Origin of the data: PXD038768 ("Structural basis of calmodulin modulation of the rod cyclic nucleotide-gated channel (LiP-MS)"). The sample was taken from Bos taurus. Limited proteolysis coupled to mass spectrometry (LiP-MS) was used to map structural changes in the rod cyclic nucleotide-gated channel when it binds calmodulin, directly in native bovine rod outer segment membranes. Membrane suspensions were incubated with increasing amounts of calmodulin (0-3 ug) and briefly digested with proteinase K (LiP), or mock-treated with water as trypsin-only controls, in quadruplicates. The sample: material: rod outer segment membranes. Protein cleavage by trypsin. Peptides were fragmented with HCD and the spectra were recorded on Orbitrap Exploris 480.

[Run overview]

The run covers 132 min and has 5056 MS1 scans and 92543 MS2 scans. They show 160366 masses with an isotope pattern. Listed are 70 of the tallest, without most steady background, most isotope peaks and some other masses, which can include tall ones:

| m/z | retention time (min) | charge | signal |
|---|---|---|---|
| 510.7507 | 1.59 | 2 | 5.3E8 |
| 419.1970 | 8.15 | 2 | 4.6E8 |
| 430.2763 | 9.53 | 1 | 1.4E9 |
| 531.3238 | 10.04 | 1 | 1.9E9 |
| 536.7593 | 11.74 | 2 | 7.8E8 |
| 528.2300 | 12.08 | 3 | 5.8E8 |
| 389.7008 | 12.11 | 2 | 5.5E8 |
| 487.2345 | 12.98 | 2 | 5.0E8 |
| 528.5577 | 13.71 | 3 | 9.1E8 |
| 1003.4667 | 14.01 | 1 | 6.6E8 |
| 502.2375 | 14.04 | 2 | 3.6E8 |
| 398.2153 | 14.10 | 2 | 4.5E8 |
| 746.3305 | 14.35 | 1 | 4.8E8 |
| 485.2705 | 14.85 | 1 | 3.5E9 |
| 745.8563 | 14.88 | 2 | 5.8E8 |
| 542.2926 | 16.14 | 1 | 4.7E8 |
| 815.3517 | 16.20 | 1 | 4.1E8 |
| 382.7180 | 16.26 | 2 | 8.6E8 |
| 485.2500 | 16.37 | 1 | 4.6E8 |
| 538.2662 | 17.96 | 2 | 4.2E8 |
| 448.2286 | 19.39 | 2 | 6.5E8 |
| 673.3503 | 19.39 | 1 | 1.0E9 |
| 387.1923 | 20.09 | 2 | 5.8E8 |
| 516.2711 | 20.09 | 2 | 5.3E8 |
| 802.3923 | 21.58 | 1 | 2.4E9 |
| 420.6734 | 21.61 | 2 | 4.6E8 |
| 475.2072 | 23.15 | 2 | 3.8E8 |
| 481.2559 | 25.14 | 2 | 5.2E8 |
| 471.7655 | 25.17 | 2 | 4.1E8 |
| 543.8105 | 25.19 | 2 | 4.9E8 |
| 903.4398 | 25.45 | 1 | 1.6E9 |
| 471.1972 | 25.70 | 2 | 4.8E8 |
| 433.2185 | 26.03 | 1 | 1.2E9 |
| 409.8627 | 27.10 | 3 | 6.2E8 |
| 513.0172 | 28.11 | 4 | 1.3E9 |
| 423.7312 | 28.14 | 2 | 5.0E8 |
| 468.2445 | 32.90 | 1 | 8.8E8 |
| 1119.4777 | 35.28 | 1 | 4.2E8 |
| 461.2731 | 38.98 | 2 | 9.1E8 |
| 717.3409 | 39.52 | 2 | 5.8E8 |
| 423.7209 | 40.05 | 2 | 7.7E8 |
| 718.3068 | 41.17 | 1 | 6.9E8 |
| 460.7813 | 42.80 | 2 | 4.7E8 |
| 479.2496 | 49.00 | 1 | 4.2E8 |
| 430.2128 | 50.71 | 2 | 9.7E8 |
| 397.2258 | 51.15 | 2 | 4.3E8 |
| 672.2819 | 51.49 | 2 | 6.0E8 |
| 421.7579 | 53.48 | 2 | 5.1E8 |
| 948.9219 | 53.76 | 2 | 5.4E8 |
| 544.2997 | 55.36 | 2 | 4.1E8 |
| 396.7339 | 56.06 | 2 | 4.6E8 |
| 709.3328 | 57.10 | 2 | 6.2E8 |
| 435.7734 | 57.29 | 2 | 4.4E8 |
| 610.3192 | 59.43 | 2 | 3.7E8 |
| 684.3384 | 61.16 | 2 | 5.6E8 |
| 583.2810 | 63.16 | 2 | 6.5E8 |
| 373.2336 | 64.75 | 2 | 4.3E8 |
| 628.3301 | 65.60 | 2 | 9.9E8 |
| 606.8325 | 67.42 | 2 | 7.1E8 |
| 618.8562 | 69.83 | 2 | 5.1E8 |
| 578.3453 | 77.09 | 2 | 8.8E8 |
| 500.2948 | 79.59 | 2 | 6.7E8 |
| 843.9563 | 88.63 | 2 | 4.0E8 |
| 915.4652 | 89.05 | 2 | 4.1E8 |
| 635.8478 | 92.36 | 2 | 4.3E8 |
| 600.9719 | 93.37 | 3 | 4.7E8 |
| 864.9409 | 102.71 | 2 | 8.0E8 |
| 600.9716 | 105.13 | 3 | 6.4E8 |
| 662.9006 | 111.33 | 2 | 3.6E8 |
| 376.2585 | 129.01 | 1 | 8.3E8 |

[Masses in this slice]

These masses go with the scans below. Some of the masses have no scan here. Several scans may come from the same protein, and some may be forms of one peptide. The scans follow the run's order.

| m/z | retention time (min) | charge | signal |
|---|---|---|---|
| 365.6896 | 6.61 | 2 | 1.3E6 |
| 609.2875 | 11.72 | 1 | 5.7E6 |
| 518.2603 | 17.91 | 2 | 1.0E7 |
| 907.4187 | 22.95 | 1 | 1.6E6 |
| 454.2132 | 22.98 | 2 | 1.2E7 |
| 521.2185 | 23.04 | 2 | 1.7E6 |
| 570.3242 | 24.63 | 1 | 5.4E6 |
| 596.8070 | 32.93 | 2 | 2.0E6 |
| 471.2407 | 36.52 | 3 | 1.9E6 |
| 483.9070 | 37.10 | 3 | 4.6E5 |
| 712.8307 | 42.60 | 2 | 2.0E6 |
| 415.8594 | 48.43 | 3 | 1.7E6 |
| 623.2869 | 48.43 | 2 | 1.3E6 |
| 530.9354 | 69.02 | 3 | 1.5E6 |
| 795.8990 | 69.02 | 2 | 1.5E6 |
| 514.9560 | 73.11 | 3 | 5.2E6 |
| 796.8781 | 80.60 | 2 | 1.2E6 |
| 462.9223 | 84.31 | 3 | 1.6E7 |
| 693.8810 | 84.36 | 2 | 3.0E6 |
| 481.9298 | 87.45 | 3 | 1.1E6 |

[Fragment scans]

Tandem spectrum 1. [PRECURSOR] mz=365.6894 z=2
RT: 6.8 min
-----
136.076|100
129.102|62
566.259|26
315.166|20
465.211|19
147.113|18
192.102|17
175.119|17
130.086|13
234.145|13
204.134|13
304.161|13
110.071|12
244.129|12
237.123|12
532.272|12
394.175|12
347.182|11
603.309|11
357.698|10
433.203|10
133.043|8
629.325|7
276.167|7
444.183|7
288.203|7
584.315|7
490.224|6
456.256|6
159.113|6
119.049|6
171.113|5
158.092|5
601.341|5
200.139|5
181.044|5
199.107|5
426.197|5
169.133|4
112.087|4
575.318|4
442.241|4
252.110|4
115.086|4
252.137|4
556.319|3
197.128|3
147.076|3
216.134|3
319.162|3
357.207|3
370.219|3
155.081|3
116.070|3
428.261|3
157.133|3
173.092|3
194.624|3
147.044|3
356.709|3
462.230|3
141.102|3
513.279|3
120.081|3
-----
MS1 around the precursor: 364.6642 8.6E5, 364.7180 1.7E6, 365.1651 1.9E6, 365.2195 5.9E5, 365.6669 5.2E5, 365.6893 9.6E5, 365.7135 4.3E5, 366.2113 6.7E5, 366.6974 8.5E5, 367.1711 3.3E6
Annotated peaks: 129.102 = y1-18, 130.086 = y1-17, 147.113 = y1, 171.113 = a2, 199.107 = b2, 204.134 = y2, 315.166 = y6^2, 319.162 = y3, 426.197 = int PVND, 433.203 = y4, 532.272 = y5, 566.259 = b6-18, 629.325 = y6
Peptide candidates:
1) TPVNDGK - highly likely, 95%

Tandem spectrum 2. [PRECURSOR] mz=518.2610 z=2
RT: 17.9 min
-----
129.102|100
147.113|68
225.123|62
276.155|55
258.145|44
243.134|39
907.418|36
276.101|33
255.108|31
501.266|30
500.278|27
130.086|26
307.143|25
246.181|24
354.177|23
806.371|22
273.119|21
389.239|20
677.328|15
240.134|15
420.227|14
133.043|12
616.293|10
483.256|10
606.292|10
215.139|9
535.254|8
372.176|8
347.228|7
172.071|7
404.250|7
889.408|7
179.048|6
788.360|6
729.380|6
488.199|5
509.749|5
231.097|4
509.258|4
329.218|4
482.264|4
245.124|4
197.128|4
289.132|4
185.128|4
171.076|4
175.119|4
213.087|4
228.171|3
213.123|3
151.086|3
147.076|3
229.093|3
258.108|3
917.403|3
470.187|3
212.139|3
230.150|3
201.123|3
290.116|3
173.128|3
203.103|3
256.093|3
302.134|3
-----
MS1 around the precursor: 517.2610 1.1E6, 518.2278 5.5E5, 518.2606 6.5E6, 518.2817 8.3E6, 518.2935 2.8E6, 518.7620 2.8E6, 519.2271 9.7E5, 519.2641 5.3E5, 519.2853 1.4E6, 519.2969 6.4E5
Annotated peaks: 129.102 = y1-18, 130.086 = y1-17, 133.043 = imm. C(cam), 147.113 = y1, 212.139 = b2-18, 213.123 = b2-17, 230.150 = b2, 258.108 = int AAD, 289.132 = y2-18, 290.116 = y2-17, 302.134 = int TEA, 307.143 = y2, 420.227 = y3, 483.256 = b5-18, 501.266 = b5, 509.258 = parent-18^2, 509.749 = parent-17^2, 535.254 = y4, 606.292 = y5, 616.293 = b6, 677.328 = y6, 729.380 = b7, 788.360 = y7-18, 806.371 = y7, 889.408 = b8, 907.418 = y8
Peptide candidates:
1) KTEAADLC[Carbamidomethyl]K - almost certain, 99%

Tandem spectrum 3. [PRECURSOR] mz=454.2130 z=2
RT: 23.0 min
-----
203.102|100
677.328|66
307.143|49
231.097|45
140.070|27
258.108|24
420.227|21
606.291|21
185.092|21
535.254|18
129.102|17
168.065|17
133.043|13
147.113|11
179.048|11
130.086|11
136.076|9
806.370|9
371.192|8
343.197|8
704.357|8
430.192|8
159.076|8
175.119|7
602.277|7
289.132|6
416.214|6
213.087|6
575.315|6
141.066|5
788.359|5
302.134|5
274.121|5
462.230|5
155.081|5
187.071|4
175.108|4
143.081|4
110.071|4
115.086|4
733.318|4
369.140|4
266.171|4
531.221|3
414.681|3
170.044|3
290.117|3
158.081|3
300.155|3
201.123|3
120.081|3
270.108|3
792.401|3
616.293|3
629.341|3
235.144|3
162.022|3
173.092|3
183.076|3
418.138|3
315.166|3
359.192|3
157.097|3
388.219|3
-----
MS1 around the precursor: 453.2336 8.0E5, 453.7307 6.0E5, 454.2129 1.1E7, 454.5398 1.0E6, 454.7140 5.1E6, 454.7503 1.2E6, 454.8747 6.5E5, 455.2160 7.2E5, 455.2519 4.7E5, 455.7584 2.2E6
Compared with scan 2, the neutral mass is about 128.10 Da lighter. The peaks in common include scan 2's y1, y2, y3, y4, y5, y6 and y7.
Annotated peaks: 115.086 = int AA-28, 129.102 = y1-18, 130.086 = y1-17, 133.043 = imm. C(cam), 143.081 = int AA, 147.113 = y1, 159.076 = int AD-28, 187.071 = int AD, 203.102 = a2, 213.087 = b2-18, 231.097 = b2, 258.108 = int AAD, 274.121 = int LC[Carbamidomethyl], 289.132 = y2-18, 290.117 = y2-17, 300.155 = int ADL, 302.134 = b3, 307.143 = y2, 371.192 = int AADL, 420.227 = y3, 535.254 = y4, 606.291 = y5, 677.328 = y6, 788.359 = y7-18, 806.370 = y7
Peptide candidates:
1) TEAADLC[Carbamidomethyl]K - almost certain, 99%

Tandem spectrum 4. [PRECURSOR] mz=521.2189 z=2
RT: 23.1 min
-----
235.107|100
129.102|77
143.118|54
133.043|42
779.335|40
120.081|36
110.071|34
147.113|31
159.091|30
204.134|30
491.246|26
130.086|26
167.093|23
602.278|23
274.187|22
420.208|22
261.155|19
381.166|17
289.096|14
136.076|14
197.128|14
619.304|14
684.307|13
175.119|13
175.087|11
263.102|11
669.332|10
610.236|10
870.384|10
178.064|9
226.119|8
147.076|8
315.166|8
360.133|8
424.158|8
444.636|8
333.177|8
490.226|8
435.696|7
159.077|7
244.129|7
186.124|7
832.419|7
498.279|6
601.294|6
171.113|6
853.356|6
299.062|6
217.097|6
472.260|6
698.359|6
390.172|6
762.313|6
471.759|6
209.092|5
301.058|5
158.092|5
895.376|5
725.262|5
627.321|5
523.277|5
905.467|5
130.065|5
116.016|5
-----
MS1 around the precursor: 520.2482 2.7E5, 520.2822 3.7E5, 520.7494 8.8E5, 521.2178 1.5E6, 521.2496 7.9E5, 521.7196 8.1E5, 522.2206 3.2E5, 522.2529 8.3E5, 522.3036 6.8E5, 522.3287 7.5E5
Annotated peaks: 120.081 = imm. F, 129.102 = y1-18, 130.086 = y1-17, 133.043 = imm. C(cam), 147.113 = y1, 159.077 = int AS, 186.124 = y2-18, 204.134 = y2, 235.107 = a2, 263.102 = b2, 289.096 = int C[Carbamidomethyl]Q, 315.166 = y3-18, 333.177 = y3, 360.133 = int C[Carbamidomethyl]QA, 381.166 = y7-18^2, 390.172 = y7^2, 420.208 = y4, 491.246 = y5, 601.294 = y6-18, 602.278 = y6-17, 619.304 = y6, 762.313 = y7-17, 779.335 = y7
Peptide candidates:
1) DFC[Carbamidomethyl]QASEGK - almost certain, 99%

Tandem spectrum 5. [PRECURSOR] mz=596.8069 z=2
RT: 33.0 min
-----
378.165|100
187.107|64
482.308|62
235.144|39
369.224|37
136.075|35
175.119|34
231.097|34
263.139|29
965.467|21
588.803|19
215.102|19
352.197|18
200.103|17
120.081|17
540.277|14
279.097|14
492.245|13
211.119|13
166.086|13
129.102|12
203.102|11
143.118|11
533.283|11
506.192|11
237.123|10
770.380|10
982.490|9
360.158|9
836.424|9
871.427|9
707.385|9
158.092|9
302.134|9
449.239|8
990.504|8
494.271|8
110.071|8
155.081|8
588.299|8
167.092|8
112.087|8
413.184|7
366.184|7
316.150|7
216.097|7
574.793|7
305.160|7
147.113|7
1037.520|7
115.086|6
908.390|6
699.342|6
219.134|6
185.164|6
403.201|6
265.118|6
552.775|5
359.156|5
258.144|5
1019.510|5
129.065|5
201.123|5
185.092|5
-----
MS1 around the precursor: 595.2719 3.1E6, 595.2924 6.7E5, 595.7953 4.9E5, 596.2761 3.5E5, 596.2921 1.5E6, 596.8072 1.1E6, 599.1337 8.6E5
Annotated peaks: 112.087 = imm. R-17, 120.081 = imm. F, 158.092 = y1-17, 175.119 = y1, 211.119 = b2-17, 305.160 = y2-17, 494.271 = y4, 552.775 = y9-17^2, 588.299 = parent-17^2, 699.342 = b6, 707.385 = y6, 770.380 = b7, 836.424 = y7, 871.427 = b8, 965.467 = y8
Peptide candidates:
1) AREENVATFR - almost certain, 99%

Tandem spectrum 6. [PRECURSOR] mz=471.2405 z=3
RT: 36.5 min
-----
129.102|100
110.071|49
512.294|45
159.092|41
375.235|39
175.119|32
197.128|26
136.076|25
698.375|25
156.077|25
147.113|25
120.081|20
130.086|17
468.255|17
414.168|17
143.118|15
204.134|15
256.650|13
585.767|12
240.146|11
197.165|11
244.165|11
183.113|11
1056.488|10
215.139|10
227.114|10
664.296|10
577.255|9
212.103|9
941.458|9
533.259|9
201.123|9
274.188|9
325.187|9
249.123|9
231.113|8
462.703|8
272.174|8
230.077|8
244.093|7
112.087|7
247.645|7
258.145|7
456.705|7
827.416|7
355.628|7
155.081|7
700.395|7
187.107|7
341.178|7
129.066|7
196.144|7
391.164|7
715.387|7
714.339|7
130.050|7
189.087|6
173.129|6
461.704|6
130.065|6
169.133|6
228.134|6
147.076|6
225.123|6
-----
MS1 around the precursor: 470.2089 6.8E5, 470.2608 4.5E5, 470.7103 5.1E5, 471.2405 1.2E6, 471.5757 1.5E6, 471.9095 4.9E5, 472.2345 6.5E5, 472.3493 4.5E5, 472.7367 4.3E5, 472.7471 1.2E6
Annotated peaks: 110.071 = imm. H, 112.087 = imm. R-17, 159.092 = imm. W, 175.119 = y1, 247.645 = y4-18^2, 256.650 = y4^2, 274.188 = y2, 341.178 = y5-17^2, 375.235 = y3, 512.294 = y4, 577.255 = y9-17^2, 585.767 = y9^2, 698.375 = y5, 714.339 = b6, 827.416 = y6, 941.458 = y7, 1056.488 = y8
Peptide candidates:
1) KLNDNEWHTVR - almost certain, 99%

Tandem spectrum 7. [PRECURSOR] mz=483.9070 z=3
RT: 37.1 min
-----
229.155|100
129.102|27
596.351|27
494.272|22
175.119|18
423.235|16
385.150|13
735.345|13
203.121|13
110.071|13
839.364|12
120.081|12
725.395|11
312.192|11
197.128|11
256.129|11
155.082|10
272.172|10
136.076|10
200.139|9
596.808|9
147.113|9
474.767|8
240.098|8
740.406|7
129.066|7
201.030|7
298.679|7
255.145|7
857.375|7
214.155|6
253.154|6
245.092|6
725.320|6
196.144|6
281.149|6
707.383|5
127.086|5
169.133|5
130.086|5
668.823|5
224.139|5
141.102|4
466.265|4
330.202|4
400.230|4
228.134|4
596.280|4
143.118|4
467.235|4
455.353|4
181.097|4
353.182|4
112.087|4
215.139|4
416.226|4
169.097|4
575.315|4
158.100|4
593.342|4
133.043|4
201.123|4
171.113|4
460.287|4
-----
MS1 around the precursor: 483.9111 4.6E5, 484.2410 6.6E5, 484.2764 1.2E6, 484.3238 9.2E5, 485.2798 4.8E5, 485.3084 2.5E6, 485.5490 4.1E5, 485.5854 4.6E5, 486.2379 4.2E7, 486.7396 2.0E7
Relative to scan 5, the neutral mass is about 257.10 Da heavier. Recurring here: that scan's y1, y4 and y6.
Annotated peaks: 112.087 = imm. R-17, 120.081 = imm. F, 175.119 = y1, 240.098 = b2-18, 423.235 = y3, 467.235 = b4-18, 494.272 = y4, 593.342 = y5, 596.280 = b5-18, 596.808 = y10^2, 707.383 = y6, 725.320 = b6-18, 839.364 = b7-18, 857.375 = b7
Peptide candidates:
1) EQAREENVATFR - almost certain, 99%

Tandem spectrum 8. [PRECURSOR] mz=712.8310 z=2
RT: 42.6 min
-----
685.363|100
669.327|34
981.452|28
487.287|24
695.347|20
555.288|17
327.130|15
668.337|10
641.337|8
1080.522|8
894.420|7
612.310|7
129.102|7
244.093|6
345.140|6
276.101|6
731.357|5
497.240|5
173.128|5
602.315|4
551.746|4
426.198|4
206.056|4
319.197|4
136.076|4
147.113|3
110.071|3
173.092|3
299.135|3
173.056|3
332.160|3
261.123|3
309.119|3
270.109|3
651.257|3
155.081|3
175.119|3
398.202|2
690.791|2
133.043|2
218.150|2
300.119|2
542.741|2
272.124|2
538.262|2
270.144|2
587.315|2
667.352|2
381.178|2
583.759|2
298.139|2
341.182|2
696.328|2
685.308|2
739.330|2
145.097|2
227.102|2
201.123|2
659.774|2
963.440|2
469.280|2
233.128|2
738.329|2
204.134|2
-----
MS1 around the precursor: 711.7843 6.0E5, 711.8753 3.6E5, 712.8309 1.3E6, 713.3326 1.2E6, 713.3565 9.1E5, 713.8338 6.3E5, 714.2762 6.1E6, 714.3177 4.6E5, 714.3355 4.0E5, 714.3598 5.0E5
Annotated peaks: 129.102 = y1-18, 136.076 = imm. Y, 147.113 = y1, 173.056 = b2, 201.123 = y2-17, 218.150 = y2, 244.093 = b3, 270.144 = int PAT, 319.197 = y3, 327.130 = b4-18, 341.182 = int PATA, 345.140 = b4, 426.198 = b5-18, 469.280 = y5-18, 487.287 = y5, 602.315 = y6, 731.357 = y7, 894.420 = y8, 963.440 = y9-18, 981.452 = y9, 1080.522 = y10
Peptide candidates:
1) GDATVSYEDPATAK - almost certain, 99%

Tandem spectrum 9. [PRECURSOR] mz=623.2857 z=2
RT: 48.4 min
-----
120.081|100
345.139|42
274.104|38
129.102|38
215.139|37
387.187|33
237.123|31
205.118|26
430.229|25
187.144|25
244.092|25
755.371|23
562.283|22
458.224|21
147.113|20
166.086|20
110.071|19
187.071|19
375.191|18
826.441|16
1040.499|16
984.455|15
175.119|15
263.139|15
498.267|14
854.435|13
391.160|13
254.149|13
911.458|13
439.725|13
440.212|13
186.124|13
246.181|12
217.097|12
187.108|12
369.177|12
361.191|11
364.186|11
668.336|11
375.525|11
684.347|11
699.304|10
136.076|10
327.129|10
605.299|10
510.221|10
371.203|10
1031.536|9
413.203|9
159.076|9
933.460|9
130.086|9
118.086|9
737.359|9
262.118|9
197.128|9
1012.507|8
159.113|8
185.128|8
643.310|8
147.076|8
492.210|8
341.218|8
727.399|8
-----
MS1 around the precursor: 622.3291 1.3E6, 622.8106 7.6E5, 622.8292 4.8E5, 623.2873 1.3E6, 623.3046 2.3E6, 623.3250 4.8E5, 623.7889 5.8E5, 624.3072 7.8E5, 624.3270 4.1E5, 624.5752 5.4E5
Annotated peaks: 110.071 = imm. H, 120.081 = imm. F, 129.102 = y1-18, 130.086 = y1-17, 147.113 = y1, 246.181 = y2, 262.118 = b2, 498.267 = y4, 684.347 = y5, 984.455 = y8
Peptide candidates:
1) FNDNAWHDVK - almost certain, 99%

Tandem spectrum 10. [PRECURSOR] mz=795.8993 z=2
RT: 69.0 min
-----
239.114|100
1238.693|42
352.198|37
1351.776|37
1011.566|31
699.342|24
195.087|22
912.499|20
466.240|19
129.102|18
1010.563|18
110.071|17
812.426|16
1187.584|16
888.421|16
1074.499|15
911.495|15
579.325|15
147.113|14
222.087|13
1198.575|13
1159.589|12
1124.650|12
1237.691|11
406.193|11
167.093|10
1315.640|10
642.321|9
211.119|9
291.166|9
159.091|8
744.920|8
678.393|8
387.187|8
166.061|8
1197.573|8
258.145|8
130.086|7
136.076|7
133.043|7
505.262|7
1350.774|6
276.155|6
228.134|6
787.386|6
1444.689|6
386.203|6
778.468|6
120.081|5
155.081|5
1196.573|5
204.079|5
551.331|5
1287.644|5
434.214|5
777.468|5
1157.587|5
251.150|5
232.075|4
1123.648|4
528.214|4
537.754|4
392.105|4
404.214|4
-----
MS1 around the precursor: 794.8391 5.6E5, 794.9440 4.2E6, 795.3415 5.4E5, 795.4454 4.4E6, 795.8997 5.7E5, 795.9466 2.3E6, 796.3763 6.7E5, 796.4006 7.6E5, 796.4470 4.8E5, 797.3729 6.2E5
Annotated peaks: 129.102 = y1-18, 130.086 = y1-17, 136.076 = imm. Y, 147.113 = y1, 159.091 = imm. W, 258.145 = y2-18, 276.155 = y2, 386.203 = y3-18, 387.187 = y3-17, 404.214 = y3, 434.214 = b3, 537.754 = b8^2, 787.386 = parent-17^2, 888.421 = b7, 1074.499 = b8, 1157.587 = y9, 1159.589 = a9, 1187.584 = b9, 1287.644 = a10, 1315.640 = b10, 1444.689 = b11
Peptide candidates:
1) YNRPVEEWLQEK - almost certain, 99%

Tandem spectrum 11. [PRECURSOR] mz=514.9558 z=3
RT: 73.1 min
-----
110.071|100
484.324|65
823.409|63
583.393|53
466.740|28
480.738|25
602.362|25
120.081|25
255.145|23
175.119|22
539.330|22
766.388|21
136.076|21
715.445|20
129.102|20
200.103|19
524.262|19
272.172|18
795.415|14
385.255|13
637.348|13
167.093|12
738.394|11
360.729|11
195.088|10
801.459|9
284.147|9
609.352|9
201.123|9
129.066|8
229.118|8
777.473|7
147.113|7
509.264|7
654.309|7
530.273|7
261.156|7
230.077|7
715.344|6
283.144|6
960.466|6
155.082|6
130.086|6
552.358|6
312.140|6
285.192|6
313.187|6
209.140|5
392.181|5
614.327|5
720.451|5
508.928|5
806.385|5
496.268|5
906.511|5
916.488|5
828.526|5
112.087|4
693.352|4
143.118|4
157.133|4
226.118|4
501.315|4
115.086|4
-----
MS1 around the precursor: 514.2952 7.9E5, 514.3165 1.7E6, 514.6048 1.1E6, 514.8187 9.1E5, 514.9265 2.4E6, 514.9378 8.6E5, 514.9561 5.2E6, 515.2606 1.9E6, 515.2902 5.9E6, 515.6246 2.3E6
Annotated peaks: 110.071 = imm. H, 112.087 = imm. R-17, 120.081 = imm. F, 136.076 = imm. Y, 167.093 = int GH-28, 175.119 = y1, 195.088 = int GH, 255.145 = y2-17, 272.172 = y2, 360.729 = y6^2, 385.255 = y3, 480.738 = b8^2, 484.324 = y4, 496.268 = a4, 524.262 = b4, 530.273 = b9^2, 583.393 = y5, 609.352 = a5, 637.348 = b5, 720.451 = y6, 738.394 = a6, 766.388 = b6, 777.473 = y7, 795.415 = a7, 806.385 = b7-17, 823.409 = b7, 906.511 = y8, 960.466 = b8
Peptide candidates:
1) RYGFIEGHVVIPR - almost certain, 99%

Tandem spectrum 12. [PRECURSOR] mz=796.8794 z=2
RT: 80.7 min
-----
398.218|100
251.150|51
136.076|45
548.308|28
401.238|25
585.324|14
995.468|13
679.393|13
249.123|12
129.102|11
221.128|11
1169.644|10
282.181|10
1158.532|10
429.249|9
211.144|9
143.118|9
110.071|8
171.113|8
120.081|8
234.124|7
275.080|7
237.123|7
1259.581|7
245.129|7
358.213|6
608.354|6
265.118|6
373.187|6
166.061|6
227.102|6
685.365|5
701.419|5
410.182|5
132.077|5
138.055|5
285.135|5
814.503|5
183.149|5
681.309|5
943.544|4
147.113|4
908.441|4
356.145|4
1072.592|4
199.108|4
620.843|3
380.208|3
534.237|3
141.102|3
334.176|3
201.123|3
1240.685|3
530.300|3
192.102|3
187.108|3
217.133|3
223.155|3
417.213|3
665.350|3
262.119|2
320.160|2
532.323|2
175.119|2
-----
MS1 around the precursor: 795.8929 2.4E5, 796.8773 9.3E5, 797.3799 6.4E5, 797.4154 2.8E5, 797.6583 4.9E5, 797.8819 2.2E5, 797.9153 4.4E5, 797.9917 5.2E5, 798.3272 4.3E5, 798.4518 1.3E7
Annotated peaks: 120.081 = imm. F, 129.102 = y1-18, 136.076 = imm. Y, 143.118 = a2, 147.113 = y1, 171.113 = b2, 334.176 = b3, 417.213 = b4-18, 534.237 = y4, 681.309 = y5, 908.441 = y7, 995.468 = y8, 1158.532 = y9, 1259.581 = y10
Peptide candidates:
1) VAYTYSINFEEEK - almost certain, 99%

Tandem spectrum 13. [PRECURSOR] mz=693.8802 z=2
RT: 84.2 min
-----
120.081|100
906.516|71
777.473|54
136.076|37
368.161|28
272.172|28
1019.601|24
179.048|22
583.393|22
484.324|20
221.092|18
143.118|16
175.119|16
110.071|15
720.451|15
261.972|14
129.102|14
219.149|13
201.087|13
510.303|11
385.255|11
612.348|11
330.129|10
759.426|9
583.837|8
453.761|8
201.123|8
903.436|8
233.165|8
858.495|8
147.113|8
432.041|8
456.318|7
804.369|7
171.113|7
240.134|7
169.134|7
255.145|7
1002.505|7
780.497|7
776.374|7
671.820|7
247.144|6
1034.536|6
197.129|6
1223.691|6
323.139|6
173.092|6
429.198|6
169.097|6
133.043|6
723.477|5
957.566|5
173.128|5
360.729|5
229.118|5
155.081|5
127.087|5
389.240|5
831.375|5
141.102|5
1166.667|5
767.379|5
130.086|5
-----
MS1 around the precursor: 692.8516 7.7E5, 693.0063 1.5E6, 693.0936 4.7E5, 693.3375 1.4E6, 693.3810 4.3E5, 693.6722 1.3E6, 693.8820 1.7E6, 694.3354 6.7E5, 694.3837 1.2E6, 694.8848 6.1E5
Relative to scan 11, the neutral mass is about 156.10 Da lighter. Recurring here: scan 11's y2, y3, y4, y5, y6, y6^2, y7 and y8. Shifted by that mass: that scan's b4 to 368.161 (b3 here), b8 to 804.369 (b7 here).
Annotated peaks: 110.071 = imm. H, 120.081 = imm. F, 136.076 = imm. Y, 175.119 = y1, 221.092 = b2, 255.145 = y2-17, 272.172 = y2, 360.729 = y6^2, 368.161 = b3, 385.255 = y3, 389.240 = y7^2, 453.761 = y8^2, 484.324 = y4, 510.303 = y9^2, 583.393 = y5, 583.837 = y10^2, 612.348 = y11^2, 720.451 = y6, 776.374 = a7, 777.473 = y7, 804.369 = b7, 903.436 = b8, 906.516 = y8, 1002.505 = b9, 1019.601 = y9, 1166.667 = y10, 1223.691 = y11
Peptide candidates:
1) YGFIEGHVVIPR - almost certain, 99%

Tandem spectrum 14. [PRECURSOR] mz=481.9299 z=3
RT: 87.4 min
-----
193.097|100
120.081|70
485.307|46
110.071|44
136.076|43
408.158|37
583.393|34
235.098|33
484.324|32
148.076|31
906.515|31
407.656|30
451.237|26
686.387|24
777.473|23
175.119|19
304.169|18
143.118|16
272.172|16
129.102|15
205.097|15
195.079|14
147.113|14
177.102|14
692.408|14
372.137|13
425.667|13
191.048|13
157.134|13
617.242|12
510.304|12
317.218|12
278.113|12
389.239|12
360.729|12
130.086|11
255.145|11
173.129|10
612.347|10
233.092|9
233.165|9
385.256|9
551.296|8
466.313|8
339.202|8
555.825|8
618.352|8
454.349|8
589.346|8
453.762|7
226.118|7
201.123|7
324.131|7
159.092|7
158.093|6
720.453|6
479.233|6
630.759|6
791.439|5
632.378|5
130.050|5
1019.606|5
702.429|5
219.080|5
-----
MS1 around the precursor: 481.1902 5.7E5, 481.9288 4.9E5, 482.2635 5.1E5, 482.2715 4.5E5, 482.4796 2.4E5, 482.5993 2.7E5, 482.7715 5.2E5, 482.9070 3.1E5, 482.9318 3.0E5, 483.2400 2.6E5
Against scan 13, the neutral mass is about 57.02 Da heavier. Shared peaks include that scan's y6^2, y7, y7^2, y8, y8^2, y9, y9^2 and y11^2. Shifted by that mass: scan 13's b2 to 278.113.
Annotated peaks: 110.071 = imm. H, 120.081 = imm. F, 136.076 = imm. Y, 158.093 = y1-17, 175.119 = y1, 177.102 = int GF-28, 193.097 = a1, 205.097 = int GF, 255.145 = y2-17, 272.172 = y2, 278.113 = b2, 324.131 = int EGH, 360.729 = y6^2, 385.256 = y3, 389.239 = y7^2, 453.762 = y8^2, 466.313 = y4-18, 484.324 = y4, 510.304 = y9^2, 583.393 = y5, 612.347 = y11^2, 720.453 = y6, 777.473 = y7, 906.515 = y8, 1019.606 = y9
Peptide candidates:
1) [Carbamidomethyl]-YGFIEGHVVIPR - highly likely, 85%

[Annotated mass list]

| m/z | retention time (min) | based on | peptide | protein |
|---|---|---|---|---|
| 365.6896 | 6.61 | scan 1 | TPVNDGK | NRXN3 |
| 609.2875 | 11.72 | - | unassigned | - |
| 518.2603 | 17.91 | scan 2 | KTEAADLC[Carbamidomethyl]K | CD44 |
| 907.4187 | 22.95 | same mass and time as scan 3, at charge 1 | TEAADLC[Carbamidomethyl]K | CD44 |
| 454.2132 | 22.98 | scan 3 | TEAADLC[Carbamidomethyl]K | CD44 |
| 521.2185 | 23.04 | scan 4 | DFC[Carbamidomethyl]QASEGK | TM9SF2 |
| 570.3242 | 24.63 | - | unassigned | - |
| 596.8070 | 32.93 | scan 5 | AREENVATFR | NRXN3 |
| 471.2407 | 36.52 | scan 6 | KLNDNEWHTVR | NRXN3 |
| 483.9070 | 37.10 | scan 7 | EQAREENVATFR | NRXN3 |
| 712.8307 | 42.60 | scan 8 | GDATVSYEDPATAK | EWSR1 |
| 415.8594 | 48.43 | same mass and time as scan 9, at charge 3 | FNDNAWHDVK | NRXN3 |
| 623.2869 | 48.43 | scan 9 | FNDNAWHDVK | NRXN3 |
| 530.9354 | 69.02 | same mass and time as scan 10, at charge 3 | YNRPVEEWLQEK | NRXN3 |
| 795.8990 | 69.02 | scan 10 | YNRPVEEWLQEK | NRXN3 |
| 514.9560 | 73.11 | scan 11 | RYGFIEGHVVIPR | CD44 |
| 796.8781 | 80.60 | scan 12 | VAYTYSINFEEEK | TM9SF2 |
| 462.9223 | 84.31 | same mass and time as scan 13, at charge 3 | YGFIEGHVVIPR | CD44 |
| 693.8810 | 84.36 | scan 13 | YGFIEGHVVIPR | CD44 |
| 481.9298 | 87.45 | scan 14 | [Carbamidomethyl]-YGFIEGHVVIPR | CD44 |

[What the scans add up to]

- Scans 1, 5, 6, 7, 9 and 10: 6 peptides of Neurexin 3 (NRXN3, A0ABI0NJR5). These scans cover residues 251-262, 337-346, 770-780, 1171-1177 and 1224-1235 of its 1571 residues.
- Scans 2, 3, 11, 13 and 14: 4 peptides of CD44 antigen (CD44, Q29423). These scans cover residues 46-54 and 78-90 of its 366 residues.
- Scans 4 and 12: 2 peptides of Transmembrane 9 superfamily member (TM9SF2, A0AAA9SD81). These scans cover residues 80-88 and 265-277 of its 679 residues.